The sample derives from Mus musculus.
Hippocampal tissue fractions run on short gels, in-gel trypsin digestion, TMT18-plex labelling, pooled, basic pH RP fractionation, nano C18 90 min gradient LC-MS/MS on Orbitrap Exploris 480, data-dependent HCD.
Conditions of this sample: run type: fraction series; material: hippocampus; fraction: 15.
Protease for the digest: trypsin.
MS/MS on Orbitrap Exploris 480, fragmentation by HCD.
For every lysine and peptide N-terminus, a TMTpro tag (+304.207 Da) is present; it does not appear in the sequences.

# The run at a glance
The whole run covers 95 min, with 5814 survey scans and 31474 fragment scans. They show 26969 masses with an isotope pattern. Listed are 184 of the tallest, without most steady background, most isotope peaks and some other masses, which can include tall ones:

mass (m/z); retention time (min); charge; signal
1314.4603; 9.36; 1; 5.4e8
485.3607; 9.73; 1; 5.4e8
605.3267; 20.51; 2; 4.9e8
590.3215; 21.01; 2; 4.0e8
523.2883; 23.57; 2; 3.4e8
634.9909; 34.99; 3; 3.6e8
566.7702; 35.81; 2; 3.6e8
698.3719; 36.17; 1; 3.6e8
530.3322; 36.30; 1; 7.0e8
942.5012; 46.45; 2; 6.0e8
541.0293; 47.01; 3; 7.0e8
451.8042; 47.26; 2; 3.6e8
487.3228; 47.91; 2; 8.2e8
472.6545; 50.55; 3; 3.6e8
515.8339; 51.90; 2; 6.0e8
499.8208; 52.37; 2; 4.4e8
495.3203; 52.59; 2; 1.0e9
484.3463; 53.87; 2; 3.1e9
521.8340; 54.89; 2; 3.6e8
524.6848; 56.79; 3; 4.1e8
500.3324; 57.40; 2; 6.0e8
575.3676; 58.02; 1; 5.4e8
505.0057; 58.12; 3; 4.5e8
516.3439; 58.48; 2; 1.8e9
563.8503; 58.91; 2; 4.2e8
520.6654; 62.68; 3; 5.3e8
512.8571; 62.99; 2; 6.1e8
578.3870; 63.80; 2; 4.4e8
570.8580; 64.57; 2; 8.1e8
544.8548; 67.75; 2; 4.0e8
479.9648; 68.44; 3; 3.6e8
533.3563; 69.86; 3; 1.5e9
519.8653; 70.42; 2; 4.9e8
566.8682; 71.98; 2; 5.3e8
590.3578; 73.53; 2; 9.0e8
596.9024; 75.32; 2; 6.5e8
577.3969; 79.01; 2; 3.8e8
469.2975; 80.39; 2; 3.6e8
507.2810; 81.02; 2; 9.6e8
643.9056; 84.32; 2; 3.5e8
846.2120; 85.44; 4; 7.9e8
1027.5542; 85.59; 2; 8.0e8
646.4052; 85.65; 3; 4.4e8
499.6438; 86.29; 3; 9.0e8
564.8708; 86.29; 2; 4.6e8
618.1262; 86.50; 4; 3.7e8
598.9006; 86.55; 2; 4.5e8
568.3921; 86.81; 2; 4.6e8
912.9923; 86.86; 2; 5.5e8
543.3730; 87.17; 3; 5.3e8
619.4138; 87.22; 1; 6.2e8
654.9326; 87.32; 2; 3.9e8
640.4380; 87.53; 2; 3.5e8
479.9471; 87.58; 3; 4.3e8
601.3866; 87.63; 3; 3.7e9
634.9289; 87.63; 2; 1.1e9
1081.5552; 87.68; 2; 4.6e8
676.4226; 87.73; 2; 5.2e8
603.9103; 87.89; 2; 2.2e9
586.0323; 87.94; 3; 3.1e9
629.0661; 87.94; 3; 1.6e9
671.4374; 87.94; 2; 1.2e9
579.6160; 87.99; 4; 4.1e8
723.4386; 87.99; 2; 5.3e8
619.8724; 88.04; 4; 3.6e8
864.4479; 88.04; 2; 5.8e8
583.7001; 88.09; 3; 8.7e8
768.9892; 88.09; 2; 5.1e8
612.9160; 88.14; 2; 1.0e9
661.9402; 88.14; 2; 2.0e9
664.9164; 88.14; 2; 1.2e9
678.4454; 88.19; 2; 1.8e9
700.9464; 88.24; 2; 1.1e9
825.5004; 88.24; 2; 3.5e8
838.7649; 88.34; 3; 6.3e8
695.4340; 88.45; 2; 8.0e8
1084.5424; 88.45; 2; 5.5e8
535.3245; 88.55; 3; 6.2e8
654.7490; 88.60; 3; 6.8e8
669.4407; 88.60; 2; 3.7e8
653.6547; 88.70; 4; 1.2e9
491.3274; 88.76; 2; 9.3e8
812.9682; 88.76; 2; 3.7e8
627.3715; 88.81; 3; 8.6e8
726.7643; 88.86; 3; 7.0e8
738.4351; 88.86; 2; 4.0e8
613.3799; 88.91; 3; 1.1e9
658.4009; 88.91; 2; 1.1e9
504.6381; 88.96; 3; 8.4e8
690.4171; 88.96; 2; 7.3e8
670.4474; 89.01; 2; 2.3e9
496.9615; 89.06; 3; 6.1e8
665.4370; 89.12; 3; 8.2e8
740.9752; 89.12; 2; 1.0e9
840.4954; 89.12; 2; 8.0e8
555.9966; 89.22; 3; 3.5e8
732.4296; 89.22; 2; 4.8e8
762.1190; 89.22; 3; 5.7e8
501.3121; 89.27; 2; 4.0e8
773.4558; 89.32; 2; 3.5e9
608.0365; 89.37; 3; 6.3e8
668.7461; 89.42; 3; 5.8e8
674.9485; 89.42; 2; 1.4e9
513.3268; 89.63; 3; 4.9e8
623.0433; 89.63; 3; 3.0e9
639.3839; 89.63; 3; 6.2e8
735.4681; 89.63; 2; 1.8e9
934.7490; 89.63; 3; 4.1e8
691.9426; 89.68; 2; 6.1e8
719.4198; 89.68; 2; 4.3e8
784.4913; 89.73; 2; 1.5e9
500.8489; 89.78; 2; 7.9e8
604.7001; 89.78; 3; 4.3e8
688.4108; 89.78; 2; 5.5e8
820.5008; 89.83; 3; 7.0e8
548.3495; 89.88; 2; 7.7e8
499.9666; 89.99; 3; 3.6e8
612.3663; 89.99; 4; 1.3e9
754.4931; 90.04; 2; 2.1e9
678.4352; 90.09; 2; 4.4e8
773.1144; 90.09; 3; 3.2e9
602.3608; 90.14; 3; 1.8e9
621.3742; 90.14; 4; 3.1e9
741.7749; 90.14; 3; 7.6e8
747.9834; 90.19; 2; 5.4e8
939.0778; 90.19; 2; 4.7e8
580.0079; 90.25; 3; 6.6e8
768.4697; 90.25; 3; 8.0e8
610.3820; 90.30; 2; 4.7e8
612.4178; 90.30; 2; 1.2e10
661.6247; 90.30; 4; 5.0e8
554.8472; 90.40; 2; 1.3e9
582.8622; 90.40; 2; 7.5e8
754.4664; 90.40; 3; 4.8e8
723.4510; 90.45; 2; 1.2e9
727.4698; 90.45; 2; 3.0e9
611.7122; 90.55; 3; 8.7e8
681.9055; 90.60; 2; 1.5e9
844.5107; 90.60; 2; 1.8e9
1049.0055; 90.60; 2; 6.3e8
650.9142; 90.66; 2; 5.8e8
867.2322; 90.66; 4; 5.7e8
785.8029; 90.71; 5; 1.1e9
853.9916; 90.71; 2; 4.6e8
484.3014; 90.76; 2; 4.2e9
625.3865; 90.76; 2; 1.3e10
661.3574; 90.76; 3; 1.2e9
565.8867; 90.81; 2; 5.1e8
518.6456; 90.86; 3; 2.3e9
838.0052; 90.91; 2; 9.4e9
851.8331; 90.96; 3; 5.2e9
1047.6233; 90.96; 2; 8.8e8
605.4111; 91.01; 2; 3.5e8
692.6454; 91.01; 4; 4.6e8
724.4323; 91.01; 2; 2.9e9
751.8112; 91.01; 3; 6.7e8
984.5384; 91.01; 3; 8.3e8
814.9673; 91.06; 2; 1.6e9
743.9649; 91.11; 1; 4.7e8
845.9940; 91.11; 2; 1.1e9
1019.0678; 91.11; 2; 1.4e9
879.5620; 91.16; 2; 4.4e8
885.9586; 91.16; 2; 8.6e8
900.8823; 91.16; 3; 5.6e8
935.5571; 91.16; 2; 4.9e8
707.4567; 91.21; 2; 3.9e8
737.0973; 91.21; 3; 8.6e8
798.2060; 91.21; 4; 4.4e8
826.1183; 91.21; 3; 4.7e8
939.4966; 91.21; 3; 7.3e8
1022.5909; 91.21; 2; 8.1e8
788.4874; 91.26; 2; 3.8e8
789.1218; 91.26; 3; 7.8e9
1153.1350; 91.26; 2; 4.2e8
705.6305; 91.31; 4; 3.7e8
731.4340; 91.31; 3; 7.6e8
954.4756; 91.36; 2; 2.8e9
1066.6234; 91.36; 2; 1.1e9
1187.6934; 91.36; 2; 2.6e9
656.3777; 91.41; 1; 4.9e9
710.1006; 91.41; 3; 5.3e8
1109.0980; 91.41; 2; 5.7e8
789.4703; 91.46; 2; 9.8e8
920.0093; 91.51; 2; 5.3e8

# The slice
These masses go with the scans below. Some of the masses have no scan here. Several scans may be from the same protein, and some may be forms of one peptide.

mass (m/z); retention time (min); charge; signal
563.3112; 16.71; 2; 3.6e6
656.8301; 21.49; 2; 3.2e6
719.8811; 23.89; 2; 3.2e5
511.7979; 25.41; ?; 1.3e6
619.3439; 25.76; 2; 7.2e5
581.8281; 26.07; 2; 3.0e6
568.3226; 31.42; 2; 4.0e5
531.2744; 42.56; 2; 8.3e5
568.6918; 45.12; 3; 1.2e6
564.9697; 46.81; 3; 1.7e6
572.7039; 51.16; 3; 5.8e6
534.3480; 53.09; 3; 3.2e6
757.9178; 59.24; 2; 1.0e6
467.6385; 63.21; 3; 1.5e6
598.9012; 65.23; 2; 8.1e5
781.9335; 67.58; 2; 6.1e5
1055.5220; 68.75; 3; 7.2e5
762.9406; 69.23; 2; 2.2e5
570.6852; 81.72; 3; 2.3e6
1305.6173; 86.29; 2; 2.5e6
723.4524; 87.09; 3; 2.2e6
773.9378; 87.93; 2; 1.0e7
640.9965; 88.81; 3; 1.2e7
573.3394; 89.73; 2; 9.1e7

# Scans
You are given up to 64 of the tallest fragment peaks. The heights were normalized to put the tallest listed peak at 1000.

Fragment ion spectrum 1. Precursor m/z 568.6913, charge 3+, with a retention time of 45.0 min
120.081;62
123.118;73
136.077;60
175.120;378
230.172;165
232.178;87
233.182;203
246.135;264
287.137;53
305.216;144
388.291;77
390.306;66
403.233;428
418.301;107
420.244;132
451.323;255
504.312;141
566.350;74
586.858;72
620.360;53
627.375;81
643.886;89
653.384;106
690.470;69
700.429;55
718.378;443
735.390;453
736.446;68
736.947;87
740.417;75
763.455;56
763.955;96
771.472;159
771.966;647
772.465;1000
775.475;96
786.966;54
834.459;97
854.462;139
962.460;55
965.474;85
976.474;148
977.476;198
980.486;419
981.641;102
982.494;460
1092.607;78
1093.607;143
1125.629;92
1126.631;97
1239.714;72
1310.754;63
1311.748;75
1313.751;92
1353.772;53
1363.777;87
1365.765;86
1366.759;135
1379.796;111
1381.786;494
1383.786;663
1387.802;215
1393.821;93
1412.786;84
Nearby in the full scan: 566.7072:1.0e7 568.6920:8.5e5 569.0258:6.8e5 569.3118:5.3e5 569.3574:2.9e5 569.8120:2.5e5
Potential peptides:
  LKNSSDK | probable
From: Lamin-B2 (Lmnb2, P21619)
Annotation:
mz,ion
451.323,y1
305.216,tag ion
854.462,y5
418.301,b1
653.384,y3
643.886,y6++
627.375,b6++
740.417,y4
566.350,y2
390.306,a1

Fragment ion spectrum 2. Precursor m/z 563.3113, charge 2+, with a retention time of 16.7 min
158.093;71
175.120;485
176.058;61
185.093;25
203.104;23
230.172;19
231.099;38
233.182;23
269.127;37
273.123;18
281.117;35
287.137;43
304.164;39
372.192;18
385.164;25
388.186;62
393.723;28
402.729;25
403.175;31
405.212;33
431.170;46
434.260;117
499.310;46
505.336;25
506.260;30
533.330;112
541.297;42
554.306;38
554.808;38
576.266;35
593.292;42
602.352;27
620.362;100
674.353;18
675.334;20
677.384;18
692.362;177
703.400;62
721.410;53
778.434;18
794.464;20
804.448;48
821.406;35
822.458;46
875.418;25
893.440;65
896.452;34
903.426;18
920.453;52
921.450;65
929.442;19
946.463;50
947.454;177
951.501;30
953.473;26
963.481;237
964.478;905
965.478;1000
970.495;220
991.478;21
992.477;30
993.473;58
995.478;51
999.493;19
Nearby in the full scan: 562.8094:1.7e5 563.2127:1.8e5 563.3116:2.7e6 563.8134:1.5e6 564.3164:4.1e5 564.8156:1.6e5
Potential peptides:
  EVSTTER | confident
From: FERM, ARHGEF and pleckstrin domain-containing protein 1 (Farp1, F8VPU2)
Annotation:
mz,ion
175.120,y1
692.362,y6
434.260,b1
533.330,b2
620.362,b3
158.093,y1-NH3
703.400,b4-H2O
388.186,y3-NH3
721.410,b4
804.448,b5-H2O
822.458,b5
287.137,y2-NH3
593.292,y5
304.164,y2
554.808,precursor-H2O++ iso1
554.306,precursor-H2O++
576.266,y5-NH3
405.212,y3
506.260,y4
951.501,b6
602.352,b3-H2O
505.336,a2
794.464,a5
675.334,y6-NH3
674.353,y6-H2O

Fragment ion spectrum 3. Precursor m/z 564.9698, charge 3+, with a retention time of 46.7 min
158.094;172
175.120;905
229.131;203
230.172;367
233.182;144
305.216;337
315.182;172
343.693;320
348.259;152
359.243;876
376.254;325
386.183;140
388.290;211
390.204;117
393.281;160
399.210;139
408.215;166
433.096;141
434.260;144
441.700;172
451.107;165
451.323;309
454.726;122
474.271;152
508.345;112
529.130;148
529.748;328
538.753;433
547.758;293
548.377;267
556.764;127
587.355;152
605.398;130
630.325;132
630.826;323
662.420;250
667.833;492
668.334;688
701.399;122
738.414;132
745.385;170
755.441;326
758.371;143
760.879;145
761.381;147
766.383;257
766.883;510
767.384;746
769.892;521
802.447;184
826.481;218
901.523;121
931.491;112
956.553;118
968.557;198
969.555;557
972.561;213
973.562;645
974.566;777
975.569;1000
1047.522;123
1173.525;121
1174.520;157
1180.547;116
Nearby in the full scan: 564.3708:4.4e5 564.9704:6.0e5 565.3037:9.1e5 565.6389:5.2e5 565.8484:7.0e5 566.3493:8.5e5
Potential peptides:
  EGRDETNLDLAR | confident
From: DNA repair endonuclease XPF (Ercc4, Q9QZD4)
Annotation:
mz,ion
175.120,y1
359.243,y3
668.334,b9++ iso1
667.833,b9++
305.216,tag ion
229.131,y2-NH3
802.447,y7
158.094,y1-NH3
745.385,b4-NH3
474.271,y4
587.355,y5
434.260,b1
630.325,y11++
701.399,y6
931.491,y8

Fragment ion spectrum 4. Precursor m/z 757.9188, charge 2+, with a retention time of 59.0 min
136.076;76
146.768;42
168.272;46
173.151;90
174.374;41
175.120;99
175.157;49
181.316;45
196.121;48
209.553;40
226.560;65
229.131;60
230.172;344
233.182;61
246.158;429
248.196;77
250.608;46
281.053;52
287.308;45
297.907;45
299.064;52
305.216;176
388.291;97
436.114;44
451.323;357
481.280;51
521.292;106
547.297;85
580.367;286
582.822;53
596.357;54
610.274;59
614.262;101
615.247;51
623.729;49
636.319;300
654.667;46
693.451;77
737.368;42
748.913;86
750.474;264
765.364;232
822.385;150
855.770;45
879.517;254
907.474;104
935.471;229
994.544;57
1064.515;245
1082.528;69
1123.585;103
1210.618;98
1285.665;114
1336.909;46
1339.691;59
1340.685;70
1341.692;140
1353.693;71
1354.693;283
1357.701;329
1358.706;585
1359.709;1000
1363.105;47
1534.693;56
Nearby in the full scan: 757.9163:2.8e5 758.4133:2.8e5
Potential peptides:
  SEDEGLEK | likely
  SEDEGIEK | unlikely
I/L variants: identical fragment masses.
From: Expressed sequence AA414768 (AA414768, A0ABJ3HP67)
Annotation, taking the likeliest candidate:
mz,ion
451.323,y1
636.319,b3
580.367,y2
750.474,y4
879.517,y5
1064.515,b7
765.364,b4
935.471,b6
305.216,tag ion
822.385,b5
521.292,b2
907.474,a6
1123.585,y7
748.913,precursor-H2O++
693.451,y3
994.544,y6
737.368,a4

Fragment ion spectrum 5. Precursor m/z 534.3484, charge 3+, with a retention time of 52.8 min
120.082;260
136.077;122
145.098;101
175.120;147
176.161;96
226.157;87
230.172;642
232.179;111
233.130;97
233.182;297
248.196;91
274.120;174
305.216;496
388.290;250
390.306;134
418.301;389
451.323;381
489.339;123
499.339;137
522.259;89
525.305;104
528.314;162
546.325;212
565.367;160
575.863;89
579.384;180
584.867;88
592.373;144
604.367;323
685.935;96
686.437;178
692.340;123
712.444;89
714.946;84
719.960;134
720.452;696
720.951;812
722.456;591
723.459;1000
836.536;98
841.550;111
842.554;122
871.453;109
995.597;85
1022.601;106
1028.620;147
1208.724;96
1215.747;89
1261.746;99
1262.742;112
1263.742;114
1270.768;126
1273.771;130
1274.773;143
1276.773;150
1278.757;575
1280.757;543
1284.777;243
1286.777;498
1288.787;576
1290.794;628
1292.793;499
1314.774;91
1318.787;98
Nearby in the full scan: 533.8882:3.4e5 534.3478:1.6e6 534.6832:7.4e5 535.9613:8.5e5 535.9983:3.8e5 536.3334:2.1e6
Potential peptides:
  IADGGKK | probable
From: Rho GTPase-activating protein 15 (Arhgap15, Q811M1)
Annotation:
mz,ion
305.216,tag ion
418.301,b1
451.323,y1
604.367,b3
592.373,y6++
499.339,y4++
390.306,a1
489.339,b2
575.863,b6++

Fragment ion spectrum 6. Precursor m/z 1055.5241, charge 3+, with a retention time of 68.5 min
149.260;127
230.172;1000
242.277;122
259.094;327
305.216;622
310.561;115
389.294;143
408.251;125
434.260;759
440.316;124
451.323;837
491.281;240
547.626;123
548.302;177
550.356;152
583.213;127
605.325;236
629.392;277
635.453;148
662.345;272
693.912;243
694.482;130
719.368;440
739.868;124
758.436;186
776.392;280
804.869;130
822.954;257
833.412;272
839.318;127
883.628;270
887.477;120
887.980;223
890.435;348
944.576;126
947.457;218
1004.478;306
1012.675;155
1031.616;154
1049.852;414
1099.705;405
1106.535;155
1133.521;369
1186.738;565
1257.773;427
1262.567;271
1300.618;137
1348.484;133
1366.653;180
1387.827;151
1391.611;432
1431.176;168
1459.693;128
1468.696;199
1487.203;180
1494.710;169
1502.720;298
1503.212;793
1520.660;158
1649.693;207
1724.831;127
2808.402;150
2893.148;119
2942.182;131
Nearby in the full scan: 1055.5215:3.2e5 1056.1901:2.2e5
Potential peptides:
  EGGGGGGGGGGEEEEEEEASSEKK | confident
From: Expressed sequence AA414768 (AA414768, A0ABJ3HP67)
Annotation:
mz,ion
451.323,y1
434.260,b1
305.216,tag ion
1186.738,y5
719.368,b6
1391.611,b14
1257.773,y6
1049.852,precursor-NH3+++
1099.705,y4
1133.521,b12
890.435,b9
259.094,EE internal
1004.478,b11
776.392,b7
629.392,y6++
662.345,b5
833.412,b8
1262.567,b13
883.628,y2
822.954,y9++
693.912,y7++
491.281,b2
605.325,b4
887.980,y10++ iso1
947.457,b10
1649.693,b16
758.436,y8++
548.302,b3
1520.660,b15
1012.675,y3
550.356,y4++
1300.618,y21-NH3++
887.477,y10++

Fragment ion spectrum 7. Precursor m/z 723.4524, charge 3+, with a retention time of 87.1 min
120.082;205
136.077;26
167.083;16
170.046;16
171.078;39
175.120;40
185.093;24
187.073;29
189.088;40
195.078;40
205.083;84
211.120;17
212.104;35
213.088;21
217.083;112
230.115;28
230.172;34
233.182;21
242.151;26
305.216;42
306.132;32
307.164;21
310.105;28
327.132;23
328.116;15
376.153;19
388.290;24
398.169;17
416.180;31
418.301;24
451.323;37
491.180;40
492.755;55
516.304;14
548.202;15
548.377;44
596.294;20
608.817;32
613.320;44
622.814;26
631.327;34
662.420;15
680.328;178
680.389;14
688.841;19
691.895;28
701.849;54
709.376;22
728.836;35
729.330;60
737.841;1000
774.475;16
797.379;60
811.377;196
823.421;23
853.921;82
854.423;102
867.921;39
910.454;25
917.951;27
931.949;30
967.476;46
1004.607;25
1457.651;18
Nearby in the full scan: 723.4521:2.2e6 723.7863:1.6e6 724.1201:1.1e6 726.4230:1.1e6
Potential peptides:
  IIQDSNKVNPK | probable
From: Dedicator of cytokinesis protein 10 (Dock10, Q8BZN6)
Annotation:
mz,ion
548.377,y2
305.216,tag ion
451.323,y1
418.301,b1
774.475,b4
662.420,y3

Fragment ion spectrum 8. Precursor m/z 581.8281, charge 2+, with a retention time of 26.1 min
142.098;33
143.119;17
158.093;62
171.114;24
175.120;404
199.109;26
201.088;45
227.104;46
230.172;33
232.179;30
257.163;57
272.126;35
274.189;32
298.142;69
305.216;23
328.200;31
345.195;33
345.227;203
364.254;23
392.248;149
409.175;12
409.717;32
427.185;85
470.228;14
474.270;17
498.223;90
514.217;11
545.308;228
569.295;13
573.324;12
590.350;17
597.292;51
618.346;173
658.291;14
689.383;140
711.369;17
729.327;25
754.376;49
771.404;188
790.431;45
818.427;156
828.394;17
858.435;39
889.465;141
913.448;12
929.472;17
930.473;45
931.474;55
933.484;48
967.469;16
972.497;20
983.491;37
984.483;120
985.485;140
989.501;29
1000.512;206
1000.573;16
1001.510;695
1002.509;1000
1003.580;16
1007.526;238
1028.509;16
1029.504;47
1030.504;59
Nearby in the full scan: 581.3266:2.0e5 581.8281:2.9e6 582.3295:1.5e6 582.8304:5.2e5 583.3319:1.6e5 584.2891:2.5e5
Potential peptides:
  SPEAEAVR | confident
From: Spectrin beta chain (Sptbn4, Q8VIE5)
Annotation:
mz,ion
175.120,y1
545.308,y5
345.227,y3
771.404,y7
618.346,b3
818.427,b5
392.248,b1
889.465,b6
689.383,b4
498.223,PEAEA internal
427.185,PEAE internal
298.142,PEA internal
158.093,y1-NH3
257.163,y2-NH3
597.292,PEAEAV internal
754.376,y7-NH3
790.431,a5
272.126,AEA internal
274.189,y2
328.200,y3-NH3
364.254,a1
305.216,tag ion
590.350,a3
474.270,y4

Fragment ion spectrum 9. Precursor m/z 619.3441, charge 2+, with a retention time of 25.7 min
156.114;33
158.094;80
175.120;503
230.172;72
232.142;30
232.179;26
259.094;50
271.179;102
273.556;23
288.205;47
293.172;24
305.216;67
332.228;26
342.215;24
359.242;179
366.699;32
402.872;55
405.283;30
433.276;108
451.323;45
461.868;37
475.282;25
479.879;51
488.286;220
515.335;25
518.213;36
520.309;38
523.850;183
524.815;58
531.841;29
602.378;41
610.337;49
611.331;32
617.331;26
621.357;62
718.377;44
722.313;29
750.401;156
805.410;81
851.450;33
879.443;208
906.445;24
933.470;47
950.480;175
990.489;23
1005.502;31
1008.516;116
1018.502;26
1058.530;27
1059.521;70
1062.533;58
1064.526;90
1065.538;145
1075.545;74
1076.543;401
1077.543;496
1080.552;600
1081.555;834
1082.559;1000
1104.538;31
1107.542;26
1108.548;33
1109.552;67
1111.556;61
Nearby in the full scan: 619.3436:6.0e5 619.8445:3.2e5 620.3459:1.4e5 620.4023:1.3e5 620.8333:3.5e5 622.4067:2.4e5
Potential peptides:
  QSTEEAIR | confident
From: Iduronate 2-sulfatase (Ids, Q08890)
Annotation:
mz,ion
175.120,y1
488.286,y4
879.443,b5
359.242,y3
950.480,b6
750.401,b4
433.276,b1
271.179,y2-NH3
805.410,y7
158.094,y1-NH3
305.216,tag ion
621.357,b3
610.337,precursor-H2O++
288.205,y2
718.377,y6
520.309,b2
851.450,a5
405.283,a1
617.331,y5
342.215,y3-NH3

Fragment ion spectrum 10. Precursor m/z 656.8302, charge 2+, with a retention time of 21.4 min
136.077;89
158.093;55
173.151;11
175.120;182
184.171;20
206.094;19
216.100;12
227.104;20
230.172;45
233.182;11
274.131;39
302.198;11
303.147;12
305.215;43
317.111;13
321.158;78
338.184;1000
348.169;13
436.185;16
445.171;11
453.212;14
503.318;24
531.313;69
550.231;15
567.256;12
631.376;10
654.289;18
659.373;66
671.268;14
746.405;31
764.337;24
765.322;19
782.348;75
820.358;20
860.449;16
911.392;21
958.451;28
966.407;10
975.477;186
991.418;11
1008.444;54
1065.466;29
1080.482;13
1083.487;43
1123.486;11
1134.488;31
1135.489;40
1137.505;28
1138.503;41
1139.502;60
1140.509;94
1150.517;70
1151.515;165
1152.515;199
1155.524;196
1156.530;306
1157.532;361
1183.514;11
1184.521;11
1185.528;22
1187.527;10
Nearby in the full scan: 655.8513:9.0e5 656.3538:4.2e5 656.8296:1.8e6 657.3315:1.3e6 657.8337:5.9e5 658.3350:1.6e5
Potential peptides:
  PEQSNDYR | confident
From: GTP-binding protein Di-Ras2 (Diras2, Q5PR73) (or a close relative)
Annotation:
mz,ion
338.184,y2
975.477,b6
175.120,y1
136.077,Imm-Y
321.158,y2-NH3
782.348,y6
531.313,b2
659.373,b3
158.093,y1-NH3
305.215,tag ion
746.405,b4
958.451,b6-NH3
503.318,a2
764.337,y6-H2O
911.392,y7
765.322,y6-NH3
654.289,y5
860.449,b5
436.185,y3-NH3
550.231,y4-NH3
453.212,y3
317.111,SND internal
567.256,y4
216.100,QS internal
445.171,QSND internal
631.376,a3

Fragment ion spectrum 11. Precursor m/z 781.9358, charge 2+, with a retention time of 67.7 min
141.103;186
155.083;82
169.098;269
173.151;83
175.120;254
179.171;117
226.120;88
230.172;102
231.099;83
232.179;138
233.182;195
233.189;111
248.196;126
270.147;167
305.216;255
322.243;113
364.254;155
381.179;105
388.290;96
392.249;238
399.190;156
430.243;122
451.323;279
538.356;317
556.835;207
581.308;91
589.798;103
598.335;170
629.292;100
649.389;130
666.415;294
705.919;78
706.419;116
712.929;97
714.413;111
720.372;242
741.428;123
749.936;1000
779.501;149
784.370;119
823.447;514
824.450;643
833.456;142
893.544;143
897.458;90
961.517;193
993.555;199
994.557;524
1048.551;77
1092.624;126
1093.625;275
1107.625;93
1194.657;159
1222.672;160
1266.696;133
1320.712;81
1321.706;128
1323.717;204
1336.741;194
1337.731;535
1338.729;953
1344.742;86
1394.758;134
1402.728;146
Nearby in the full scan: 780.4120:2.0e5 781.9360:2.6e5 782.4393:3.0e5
Potential peptides:
  SMM[+15.9949]NLQSK | possible
  SM[+15.9949]MNLQSK | possible
Localization is not certain.
From: DNA topoisomerase 1 (Top1, Q04750)
Annotation, taking the likeliest candidate:
mz,ion
749.936,precursor-CH4SO++
538.356,y2
666.415,y3
451.323,y1
305.216,tag ion
720.372,b4-CH4SO
392.249,b1
961.517,b6-CH4SO
364.254,a1
779.501,y4
893.544,y5
833.456,b5-CH4SO
649.389,y3-NH3
784.370,b4
1107.625,y7-CH4SO
897.458,b5
1048.551,b7-CH4SO

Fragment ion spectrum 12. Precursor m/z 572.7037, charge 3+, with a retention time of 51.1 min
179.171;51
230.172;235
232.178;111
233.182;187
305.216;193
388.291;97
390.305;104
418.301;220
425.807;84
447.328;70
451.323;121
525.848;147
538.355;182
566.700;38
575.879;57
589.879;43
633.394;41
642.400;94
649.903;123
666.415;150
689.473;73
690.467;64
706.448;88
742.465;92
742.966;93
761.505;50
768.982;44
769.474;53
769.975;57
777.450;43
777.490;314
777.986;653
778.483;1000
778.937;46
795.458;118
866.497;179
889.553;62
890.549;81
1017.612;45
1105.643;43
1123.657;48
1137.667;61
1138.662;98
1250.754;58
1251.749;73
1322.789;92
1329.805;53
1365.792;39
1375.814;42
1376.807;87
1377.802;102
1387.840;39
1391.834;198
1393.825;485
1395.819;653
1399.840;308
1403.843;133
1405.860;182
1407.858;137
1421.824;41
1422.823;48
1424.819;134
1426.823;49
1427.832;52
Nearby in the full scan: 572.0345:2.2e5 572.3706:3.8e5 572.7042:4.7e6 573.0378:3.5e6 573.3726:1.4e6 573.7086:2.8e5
Potential peptides:
  LKAEQSK | confident
From: Spectrin beta chain (Sptbn4, Q8VIE5)
Annotation:
mz,ion
418.301,b1
305.216,tag ion
538.355,y2
866.497,y5
666.415,y3
525.848,b4++
649.903,y6++
451.323,y1
795.458,y4
390.305,a1
425.807,b2++
777.450,y4-H2O
589.879,b5++
633.394,b6++
566.700,precursor-H2O+++

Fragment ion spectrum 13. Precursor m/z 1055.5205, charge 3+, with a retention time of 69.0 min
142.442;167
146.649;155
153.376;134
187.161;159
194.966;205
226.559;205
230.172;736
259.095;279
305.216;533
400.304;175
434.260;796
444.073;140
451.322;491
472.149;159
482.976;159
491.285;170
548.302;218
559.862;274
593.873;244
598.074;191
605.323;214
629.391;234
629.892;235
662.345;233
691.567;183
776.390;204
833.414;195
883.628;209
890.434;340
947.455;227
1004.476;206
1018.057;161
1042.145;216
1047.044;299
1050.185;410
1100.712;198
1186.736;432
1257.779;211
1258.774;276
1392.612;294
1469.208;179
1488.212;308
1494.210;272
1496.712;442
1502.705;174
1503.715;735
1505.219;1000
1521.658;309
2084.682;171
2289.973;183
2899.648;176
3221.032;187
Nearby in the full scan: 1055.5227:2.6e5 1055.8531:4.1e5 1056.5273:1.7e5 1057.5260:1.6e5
The same precursor as scan 6. Shared peaks include scan 6's b9, b10, b11, y1, y2, y5, y6 and y6++.
Potential peptides:
  EGGGGGGGGGGEEEEEEEASSEKK | confident
From: Expressed sequence AA414768 (AA414768, A0ABJ3HP67)
Annotation:
mz,ion
434.260,b1
305.216,tag ion
451.322,y1
1186.736,y5
890.434,b9
1258.774,y6 iso1
593.873,y5++
629.892,y6++ iso1
629.391,y6++
662.345,b5
947.455,b10
548.302,b3
605.323,b4
1257.779,y6
883.628,y2
1004.476,b11
776.390,b7
833.414,b8
491.285,b2

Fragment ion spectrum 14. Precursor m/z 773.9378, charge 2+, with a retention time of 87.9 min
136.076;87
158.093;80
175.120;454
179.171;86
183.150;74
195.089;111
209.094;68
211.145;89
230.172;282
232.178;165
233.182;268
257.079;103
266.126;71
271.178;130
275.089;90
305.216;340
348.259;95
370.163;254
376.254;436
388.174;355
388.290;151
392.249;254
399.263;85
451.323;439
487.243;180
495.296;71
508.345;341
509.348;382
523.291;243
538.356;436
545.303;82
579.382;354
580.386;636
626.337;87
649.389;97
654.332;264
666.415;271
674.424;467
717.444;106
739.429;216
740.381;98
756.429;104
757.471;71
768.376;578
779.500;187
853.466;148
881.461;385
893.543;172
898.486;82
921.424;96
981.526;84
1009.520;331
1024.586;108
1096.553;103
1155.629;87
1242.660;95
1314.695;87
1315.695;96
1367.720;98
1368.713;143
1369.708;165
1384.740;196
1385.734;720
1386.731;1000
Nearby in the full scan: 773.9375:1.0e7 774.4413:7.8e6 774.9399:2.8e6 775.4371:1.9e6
Potential peptides:
  SMMNLQSK | confident
From: DNA topoisomerase 1 (Top1, Q04750)
Annotation:
mz,ion
768.376,b4
451.323,y1
538.356,y2
881.461,b5
305.216,tag ion
1009.520,b6
666.415,y3
654.332,b3
392.249,b1
523.291,b2
779.500,y4
893.543,y5
853.466,a5
1024.586,y6
1096.553,b7
740.381,a4
649.389,y3-NH3
626.337,a3
1155.629,y7
981.526,a6
495.296,a2

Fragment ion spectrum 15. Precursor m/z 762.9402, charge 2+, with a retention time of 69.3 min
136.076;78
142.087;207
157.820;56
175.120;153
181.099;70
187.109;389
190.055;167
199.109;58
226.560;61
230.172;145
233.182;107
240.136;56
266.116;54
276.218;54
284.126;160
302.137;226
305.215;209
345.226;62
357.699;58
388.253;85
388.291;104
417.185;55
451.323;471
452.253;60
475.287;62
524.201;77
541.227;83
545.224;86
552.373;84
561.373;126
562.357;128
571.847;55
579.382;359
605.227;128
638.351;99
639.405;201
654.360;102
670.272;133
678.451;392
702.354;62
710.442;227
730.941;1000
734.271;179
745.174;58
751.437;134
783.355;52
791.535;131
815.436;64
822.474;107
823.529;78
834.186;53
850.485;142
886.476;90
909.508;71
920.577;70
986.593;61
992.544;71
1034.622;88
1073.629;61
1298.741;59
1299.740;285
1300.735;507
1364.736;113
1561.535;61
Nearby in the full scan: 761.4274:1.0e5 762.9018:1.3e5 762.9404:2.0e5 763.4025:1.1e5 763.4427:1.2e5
Potential peptides:
  M[+15.9949]SYIASTK | confident
From: Catenin alpha-3 (Ctnna3, Q65CL1)
Annotation:
mz,ion
730.941,precursor-CH4SO++
451.323,y1
710.442,y4
305.215,tag ion
639.405,y3
751.437,b4-CH4SO
822.474,b5-CH4SO
638.351,b3-CH4SO
886.476,b5
552.373,y2
136.076,Imm-Y
823.529,y5
909.508,b6-CH4SO
815.436,b4
702.354,b3
475.287,b2-CH4SO
1073.629,y7
986.593,y6
452.253,b1

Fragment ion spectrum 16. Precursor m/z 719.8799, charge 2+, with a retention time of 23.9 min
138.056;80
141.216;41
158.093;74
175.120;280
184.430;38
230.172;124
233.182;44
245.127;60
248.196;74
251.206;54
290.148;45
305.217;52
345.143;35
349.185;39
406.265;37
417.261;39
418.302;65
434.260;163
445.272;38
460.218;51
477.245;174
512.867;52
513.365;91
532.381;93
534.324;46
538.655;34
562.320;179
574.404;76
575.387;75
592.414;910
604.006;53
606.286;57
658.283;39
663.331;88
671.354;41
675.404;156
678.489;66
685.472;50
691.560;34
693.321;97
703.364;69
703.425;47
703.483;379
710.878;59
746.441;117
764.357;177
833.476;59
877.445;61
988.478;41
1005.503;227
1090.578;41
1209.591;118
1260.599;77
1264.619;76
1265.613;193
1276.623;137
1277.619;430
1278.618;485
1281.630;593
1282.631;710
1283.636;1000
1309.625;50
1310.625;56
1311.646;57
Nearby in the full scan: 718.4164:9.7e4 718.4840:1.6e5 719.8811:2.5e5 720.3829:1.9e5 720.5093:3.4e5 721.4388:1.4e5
Potential peptides:
  EQIASEQSSR | confident
From: Saccharopine dehydrogenase-like oxidoreductase (Sccpdh, Q8R127)
Annotation:
mz,ion
175.120,y1
1005.503,y9
562.320,b2
764.357,y7
477.245,y4
434.260,b1
675.404,b3
746.441,b4
693.321,y6
158.093,y1-NH3
877.445,y8
245.127,y2-NH3
833.476,b5
710.878,precursor-H2O++
606.286,y5
305.217,tag ion
460.218,y4-NH3
534.324,a2
988.478,y9-NH3
1090.578,b7
349.185,y3
406.265,a1
345.143,SEQ internal

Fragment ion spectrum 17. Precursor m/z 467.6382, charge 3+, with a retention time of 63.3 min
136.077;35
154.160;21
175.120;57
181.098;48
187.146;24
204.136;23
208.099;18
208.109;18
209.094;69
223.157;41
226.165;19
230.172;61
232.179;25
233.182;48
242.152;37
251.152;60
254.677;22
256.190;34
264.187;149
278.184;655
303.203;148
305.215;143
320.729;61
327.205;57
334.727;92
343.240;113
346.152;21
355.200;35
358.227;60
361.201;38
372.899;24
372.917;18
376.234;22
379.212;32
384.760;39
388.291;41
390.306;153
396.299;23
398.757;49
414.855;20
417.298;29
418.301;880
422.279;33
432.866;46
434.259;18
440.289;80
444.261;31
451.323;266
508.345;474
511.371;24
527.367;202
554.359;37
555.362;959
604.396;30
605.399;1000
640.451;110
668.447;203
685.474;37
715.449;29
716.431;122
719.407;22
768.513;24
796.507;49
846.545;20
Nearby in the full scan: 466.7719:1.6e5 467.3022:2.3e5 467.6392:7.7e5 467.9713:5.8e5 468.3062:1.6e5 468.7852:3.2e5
Potential peptides:
  IHLQPGK | confident
From: Inter-alpha-trypsin inhibitor heavy chain H2 (Itih2, Q61703)
Annotation:
mz,ion
605.399,y3
555.362,b2
418.301,b1
278.184,b2++
508.345,y2
451.323,y1
668.447,b3
527.367,a2
390.306,a1
303.203,y3++
305.215,tag ion
716.431,y4-NH3
640.451,a3
334.727,b3++
251.152,HL internal
796.507,b4
398.757,b4++
223.157,HL-CO internal
242.152,LQ internal
379.212,HLQ internal
715.449,y4-H2O
768.513,a4
254.677,y2++
846.545,y5
226.165,y1++

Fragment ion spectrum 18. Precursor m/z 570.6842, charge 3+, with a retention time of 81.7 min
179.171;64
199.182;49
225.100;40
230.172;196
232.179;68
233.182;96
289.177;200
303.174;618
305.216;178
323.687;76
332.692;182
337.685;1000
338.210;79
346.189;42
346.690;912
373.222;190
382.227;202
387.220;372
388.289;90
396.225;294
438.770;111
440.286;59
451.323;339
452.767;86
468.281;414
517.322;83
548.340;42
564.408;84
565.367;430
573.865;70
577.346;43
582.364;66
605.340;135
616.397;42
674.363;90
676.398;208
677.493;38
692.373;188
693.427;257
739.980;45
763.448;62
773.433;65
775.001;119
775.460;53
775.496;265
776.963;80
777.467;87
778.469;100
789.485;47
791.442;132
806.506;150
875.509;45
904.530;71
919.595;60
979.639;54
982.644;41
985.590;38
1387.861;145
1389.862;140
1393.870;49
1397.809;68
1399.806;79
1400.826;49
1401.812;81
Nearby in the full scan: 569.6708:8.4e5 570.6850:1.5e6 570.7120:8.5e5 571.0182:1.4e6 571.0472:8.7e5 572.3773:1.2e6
Potential peptides:
  YHSVILQNK | confident
From: Protein arginine N-methyltransferase 2 (Prmt2, Q9R144)
Annotation:
mz,ion
337.685,b3-H2O++
346.690,b3++
303.174,b2++
565.367,y2
468.281,b1
387.220,b4-H2O++
451.323,y1
396.225,b4++
693.427,y3
676.398,y3-NH3
692.373,b3
305.216,tag ion
806.506,y4
605.340,b2
791.442,b4
674.363,b3-H2O
452.767,b5++
904.530,b5
773.433,b4-H2O
763.448,a4
919.595,y5
440.286,a1
789.485,y4-NH3
577.346,a2
548.340,y2-NH3
225.100,HS internal

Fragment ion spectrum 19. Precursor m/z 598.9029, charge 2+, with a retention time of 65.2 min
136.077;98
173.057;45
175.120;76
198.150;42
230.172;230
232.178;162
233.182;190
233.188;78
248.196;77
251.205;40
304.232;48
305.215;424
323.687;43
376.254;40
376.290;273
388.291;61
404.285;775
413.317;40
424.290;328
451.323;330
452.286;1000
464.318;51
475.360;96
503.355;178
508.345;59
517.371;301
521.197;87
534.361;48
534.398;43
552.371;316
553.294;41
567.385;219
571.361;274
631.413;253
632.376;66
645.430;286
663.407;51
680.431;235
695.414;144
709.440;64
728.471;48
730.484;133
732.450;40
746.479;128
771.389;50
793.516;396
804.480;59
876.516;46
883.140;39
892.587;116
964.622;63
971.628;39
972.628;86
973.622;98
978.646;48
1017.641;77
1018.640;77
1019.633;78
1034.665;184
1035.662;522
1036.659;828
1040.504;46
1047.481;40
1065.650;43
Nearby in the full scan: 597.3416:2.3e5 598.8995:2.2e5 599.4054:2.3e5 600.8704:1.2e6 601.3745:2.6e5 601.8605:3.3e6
Potential peptides: not identified

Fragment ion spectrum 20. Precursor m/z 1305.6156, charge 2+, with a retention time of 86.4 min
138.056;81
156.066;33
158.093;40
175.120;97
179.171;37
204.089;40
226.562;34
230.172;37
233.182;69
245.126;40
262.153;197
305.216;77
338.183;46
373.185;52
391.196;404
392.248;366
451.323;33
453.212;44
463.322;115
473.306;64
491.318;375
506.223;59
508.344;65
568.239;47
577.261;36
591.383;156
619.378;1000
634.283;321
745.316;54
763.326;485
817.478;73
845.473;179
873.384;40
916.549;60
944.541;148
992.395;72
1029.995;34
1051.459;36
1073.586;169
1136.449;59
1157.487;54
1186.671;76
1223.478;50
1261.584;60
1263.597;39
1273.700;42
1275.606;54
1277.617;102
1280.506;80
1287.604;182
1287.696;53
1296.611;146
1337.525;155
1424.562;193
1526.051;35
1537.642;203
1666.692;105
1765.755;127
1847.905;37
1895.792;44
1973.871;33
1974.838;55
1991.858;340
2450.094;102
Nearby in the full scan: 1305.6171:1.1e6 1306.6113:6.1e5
Potential peptides:
  SVQPEVELSGGSGSGGDEGADESR | confident
From: Neuron navigator 1 (Nav1, Q8CH77)
Annotation:
mz,ion
619.378,b3
763.326,y7
391.196,y3
491.318,b2
392.248,b1
1991.858,y21
634.283,y6
1537.642,y17
262.153,y2
1424.562,y16
845.473,b5
1073.586,b7
591.383,a3
1337.525,y15
944.541,b6
1296.611,precursor-H2O++
1765.755,y19
463.322,a2
1666.692,y18
175.120,y1
1280.506,y14
305.216,tag ion
1186.671,b8
817.478,a5
992.395,y10
473.306,b2-H2O
916.549,a6
1136.449,y12
506.223,y4
1974.838,y21-NH3
745.316,y7-H2O
373.185,y3-H2O
1223.478,y13
1273.700,b9
245.126,y2-NH3
158.093,y1-NH3
1847.905,b17
1051.459,y22-H2O++
577.261,y5

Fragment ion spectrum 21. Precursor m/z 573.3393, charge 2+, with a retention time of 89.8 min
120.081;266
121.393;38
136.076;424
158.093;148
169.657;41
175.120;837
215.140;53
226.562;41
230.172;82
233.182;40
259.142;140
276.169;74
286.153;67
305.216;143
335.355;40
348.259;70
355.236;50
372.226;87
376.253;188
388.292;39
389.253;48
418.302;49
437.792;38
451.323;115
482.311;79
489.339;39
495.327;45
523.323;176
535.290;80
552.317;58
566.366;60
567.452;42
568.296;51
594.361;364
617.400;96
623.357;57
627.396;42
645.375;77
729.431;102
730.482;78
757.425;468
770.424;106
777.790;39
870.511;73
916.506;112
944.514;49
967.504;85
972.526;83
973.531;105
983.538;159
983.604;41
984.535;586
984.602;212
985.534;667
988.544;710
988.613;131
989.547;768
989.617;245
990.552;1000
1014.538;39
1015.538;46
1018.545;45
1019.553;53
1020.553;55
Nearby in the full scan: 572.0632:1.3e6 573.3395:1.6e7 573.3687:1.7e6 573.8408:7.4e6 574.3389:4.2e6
Potential peptides:
  AFAYLTR | confident
From: EPM2A-interacting protein 1 (Epm2aip1, Q8VEH5)
Annotation:
mz,ion
175.120,y1
757.425,b4
136.076,Imm-Y
594.361,b3
120.081,Imm-F
376.253,b1
523.323,b2
158.093,y1-NH3
305.216,tag ion
259.142,y2-NH3
770.424,y6
729.431,a4
372.226,y3-NH3
535.290,y4-NH3
276.169,y2
870.511,b5
348.259,a1
566.366,a3
552.317,y4
623.357,y5
389.253,y3
495.327,a2

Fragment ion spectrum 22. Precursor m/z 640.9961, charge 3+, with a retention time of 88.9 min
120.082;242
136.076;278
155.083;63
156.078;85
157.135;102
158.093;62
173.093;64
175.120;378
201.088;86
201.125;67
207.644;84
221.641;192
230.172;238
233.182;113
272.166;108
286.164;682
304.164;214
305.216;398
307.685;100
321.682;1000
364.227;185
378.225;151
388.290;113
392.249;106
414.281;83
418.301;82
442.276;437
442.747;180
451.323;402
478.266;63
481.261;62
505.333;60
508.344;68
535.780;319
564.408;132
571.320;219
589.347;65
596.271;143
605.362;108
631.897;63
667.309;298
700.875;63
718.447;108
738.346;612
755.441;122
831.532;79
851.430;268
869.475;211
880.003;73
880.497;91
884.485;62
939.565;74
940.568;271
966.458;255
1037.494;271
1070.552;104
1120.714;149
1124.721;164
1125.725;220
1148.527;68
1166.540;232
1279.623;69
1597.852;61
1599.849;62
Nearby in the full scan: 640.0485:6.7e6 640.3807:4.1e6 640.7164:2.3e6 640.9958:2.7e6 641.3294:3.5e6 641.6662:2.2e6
Potential peptides:
  HEAIEADIAAYEER | confident
From: Spectrin beta chain (Sptbn4, Q8VIE5)
Annotation:
mz,ion
321.682,b3++
286.164,b2++
738.346,y6
442.276,b1
305.216,tag ion
175.120,y1
535.780,b7++
667.309,y5
136.076,Imm-Y
1037.494,y9
851.430,y7
966.458,y8
1166.540,y10
571.320,b2
304.164,y2
221.641,b1++
442.747,b5++
378.225,b4++
596.271,y4
755.441,b4
1070.552,b7
201.088,EA internal
414.281,a1
1279.623,y11
1148.527,y10-H2O
173.093,EA-CO internal
478.266,b6++
884.485,b5
158.093,y1-NH3

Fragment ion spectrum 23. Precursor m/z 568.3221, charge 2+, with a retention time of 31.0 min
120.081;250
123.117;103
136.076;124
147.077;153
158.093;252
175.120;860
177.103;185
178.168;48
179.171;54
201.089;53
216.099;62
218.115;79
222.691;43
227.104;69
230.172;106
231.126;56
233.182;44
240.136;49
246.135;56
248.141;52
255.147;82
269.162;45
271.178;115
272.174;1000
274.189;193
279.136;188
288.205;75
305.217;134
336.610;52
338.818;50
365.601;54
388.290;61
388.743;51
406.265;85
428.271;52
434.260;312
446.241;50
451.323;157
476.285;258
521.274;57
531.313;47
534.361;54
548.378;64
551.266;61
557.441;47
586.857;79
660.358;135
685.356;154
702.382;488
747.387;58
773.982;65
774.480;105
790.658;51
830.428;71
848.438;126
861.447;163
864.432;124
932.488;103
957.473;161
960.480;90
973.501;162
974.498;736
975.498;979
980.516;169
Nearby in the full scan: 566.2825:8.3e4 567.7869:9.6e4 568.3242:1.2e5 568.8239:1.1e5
Potential peptides:
  EPESTLR | confident
From: RNA-binding protein 25 (Rbm25, B2RY56)
Annotation:
mz,ion
175.120,y1
702.382,y6
434.260,b1
476.285,y4
158.093,y1-NH3
685.356,y6-NH3
660.358,b3
305.217,tag ion
848.438,b5
271.178,y2-NH3
406.265,a1
288.205,y2
830.428,b5-H2O
747.387,b4
531.313,b2

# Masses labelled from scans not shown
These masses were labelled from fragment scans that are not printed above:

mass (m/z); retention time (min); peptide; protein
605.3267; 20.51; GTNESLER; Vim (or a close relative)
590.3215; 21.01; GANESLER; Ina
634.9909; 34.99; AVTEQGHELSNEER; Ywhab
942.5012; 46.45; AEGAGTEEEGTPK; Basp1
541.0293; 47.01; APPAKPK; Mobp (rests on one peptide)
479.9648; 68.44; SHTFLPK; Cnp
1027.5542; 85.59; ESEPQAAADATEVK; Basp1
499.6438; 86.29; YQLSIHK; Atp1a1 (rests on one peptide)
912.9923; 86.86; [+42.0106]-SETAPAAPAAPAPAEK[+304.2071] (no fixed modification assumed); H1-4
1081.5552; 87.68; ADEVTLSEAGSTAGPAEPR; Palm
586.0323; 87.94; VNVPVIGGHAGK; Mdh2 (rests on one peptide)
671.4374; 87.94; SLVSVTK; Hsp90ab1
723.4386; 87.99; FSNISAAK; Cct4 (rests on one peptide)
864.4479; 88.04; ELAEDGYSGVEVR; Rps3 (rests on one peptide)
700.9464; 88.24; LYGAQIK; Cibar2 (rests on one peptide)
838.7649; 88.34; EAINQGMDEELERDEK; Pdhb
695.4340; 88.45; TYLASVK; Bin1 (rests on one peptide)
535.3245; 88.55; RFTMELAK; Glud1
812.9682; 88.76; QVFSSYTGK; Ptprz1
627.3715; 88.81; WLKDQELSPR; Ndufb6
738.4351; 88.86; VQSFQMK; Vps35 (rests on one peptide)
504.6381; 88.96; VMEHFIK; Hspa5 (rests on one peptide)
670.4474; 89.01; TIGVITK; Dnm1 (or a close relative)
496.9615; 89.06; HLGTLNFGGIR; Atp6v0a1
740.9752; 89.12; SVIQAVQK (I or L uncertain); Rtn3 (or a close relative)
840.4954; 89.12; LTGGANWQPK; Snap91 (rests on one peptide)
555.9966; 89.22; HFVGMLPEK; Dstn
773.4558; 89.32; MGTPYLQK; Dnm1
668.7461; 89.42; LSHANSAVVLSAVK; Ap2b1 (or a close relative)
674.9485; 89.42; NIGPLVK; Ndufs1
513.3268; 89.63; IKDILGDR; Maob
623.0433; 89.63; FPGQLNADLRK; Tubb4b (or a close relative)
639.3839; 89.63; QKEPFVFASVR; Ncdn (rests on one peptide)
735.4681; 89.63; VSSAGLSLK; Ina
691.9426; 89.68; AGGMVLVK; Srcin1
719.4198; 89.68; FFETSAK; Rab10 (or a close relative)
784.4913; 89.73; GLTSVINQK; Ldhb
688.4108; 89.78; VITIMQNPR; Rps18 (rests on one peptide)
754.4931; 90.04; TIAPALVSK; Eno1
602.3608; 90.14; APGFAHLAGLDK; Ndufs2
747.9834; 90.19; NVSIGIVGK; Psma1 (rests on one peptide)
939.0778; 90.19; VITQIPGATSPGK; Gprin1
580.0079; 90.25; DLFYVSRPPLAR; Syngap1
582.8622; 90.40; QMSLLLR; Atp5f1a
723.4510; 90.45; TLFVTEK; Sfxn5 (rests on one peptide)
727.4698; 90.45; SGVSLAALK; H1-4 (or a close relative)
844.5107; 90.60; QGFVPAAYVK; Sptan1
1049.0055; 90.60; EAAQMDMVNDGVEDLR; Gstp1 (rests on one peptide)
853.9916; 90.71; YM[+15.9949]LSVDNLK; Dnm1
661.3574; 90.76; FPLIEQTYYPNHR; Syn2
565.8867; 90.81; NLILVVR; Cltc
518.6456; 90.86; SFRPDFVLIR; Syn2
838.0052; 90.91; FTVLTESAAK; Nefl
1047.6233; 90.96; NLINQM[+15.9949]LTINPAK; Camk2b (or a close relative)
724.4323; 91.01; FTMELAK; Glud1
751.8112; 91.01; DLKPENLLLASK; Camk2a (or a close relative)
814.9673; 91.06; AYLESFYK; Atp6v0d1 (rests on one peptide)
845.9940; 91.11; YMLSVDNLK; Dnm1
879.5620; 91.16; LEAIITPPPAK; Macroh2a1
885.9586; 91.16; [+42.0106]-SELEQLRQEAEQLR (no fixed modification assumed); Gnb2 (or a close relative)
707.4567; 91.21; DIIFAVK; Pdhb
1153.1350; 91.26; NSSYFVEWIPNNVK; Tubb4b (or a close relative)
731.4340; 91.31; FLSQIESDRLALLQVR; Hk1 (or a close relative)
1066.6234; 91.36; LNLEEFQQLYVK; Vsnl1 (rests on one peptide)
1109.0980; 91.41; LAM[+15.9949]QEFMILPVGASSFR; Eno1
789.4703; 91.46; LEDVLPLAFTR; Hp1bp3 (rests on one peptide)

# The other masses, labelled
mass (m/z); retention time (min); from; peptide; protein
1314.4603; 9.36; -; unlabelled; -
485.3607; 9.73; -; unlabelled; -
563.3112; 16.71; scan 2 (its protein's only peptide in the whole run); EVSTTER; Farp1 (rests on one peptide)
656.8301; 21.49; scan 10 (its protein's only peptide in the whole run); PEQSNDYR; Diras2 (or a close relative) (rests on one peptide)
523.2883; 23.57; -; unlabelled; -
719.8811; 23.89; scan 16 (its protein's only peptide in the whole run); EQIASEQSSR; Sccpdh (rests on one peptide)
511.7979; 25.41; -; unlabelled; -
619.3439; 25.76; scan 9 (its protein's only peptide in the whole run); QSTEEAIR; Ids (rests on one peptide)
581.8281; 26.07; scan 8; SPEAEAVR; Sptbn4
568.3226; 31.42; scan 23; EPESTLR; Rbm25
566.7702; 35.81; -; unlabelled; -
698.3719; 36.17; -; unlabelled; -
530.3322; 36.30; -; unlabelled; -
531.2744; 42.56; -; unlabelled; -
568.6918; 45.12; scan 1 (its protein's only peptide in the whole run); LKNSSDK; Lmnb2 (rests on one peptide)
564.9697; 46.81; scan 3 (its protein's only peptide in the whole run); EGRDETNLDLAR; Ercc4 (rests on one peptide)
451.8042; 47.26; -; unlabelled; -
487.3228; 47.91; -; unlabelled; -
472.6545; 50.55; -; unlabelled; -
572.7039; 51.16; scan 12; LKAEQSK; Sptbn4
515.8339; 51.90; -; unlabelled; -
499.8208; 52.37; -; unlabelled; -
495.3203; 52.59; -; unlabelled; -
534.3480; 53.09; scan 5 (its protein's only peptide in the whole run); IADGGKK; Arhgap15 (rests on one peptide)
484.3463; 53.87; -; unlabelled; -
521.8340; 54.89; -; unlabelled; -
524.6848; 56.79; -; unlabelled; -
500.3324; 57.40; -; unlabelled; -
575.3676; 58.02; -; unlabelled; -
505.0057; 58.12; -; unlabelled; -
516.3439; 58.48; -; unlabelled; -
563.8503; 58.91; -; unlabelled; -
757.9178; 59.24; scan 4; SEDEGLEK (I or L uncertain); Expressed sequence AA414768 (A0ABJ3HP67)
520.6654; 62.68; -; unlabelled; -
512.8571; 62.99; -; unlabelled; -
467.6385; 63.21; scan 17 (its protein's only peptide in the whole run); IHLQPGK; Itih2 (rests on one peptide)
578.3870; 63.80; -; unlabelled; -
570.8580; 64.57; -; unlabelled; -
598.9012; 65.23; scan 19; unlabelled; -
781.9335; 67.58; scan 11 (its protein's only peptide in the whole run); SMM[+15.9949]NLQSK (site uncertain); Top1 (rests on one peptide)
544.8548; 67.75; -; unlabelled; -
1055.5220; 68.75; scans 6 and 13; EGGGGGGGGGGEEEEEEEASSEKK; Expressed sequence AA414768 (A0ABJ3HP67)
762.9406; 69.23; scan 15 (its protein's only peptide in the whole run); M[+15.9949]SYIASTK; Ctnna3 (rests on one peptide)
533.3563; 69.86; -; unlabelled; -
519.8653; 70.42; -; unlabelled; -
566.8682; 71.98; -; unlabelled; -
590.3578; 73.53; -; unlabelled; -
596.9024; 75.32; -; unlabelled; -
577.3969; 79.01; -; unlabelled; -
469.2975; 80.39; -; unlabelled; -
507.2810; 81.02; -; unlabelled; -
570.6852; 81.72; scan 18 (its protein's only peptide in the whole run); YHSVILQNK; Prmt2 (rests on one peptide)
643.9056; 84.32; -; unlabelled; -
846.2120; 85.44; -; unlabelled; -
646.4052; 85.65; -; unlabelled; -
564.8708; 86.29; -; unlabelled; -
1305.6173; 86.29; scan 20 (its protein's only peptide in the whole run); SVQPEVELSGGSGSGGDEGADESR; Nav1 (rests on one peptide)
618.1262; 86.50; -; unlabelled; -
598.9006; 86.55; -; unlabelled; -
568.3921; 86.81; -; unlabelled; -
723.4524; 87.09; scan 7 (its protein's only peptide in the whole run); IIQDSNKVNPK; Dock10 (rests on one peptide)
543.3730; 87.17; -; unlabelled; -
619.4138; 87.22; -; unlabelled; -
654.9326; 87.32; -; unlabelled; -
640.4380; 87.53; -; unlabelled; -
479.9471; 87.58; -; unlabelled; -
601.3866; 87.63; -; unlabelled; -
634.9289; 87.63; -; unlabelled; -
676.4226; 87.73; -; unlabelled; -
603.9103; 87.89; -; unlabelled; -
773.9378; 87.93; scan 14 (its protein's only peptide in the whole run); SMMNLQSK; Top1 (rests on one peptide)
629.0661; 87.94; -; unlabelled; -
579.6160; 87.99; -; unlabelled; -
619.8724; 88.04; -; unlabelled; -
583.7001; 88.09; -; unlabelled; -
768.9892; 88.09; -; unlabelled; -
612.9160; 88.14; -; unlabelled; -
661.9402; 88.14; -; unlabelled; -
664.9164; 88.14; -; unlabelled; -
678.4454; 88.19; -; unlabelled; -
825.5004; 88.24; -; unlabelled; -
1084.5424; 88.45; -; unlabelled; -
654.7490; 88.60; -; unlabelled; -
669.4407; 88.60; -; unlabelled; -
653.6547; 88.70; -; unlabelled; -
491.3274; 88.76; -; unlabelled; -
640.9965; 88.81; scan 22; HEAIEADIAAYEER; Sptbn4
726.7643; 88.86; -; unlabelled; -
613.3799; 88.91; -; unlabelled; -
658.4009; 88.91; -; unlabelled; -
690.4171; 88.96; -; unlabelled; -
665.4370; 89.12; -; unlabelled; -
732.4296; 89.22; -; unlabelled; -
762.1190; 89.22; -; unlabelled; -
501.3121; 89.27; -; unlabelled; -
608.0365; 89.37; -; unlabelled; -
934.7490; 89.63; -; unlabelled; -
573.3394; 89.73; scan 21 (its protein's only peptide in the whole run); AFAYLTR; Epm2aip1 (rests on one peptide)
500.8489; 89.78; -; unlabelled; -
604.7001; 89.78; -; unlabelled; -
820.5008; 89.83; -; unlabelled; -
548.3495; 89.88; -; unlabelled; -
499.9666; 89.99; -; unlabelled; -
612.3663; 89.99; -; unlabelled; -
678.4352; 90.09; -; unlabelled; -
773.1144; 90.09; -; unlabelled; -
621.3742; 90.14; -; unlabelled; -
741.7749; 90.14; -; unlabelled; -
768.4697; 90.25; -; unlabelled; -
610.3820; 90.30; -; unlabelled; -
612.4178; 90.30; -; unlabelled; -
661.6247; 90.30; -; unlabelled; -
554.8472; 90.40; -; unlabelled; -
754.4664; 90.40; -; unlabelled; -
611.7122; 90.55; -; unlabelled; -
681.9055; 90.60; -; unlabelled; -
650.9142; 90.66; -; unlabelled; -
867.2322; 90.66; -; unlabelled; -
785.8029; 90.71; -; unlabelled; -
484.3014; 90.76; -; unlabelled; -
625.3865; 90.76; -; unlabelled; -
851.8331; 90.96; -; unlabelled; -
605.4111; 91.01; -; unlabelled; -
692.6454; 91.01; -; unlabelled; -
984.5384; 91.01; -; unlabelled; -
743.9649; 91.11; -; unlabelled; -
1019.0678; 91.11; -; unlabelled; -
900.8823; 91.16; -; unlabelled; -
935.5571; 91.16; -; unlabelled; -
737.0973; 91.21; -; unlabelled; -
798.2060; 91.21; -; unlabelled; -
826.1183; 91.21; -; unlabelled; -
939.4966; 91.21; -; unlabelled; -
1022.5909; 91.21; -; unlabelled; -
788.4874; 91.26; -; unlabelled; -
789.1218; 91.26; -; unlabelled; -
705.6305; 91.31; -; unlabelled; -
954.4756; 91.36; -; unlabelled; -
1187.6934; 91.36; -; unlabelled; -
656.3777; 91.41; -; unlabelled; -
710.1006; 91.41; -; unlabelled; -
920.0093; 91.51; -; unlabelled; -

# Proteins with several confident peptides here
- Scans 4, 6 and 13: 2 peptides of Expressed sequence AA414768 (AA414768, A0ABJ3HP67). These scans cover residues 158-189 of its 387 residues.
- Scans 8, 12 and 22: 3 peptides of Spectrin beta chain (Sptbn4, Q8VIE5). These scans cover residues 472-485, 1582-1589 and 2112-2118 of its 2561 residues.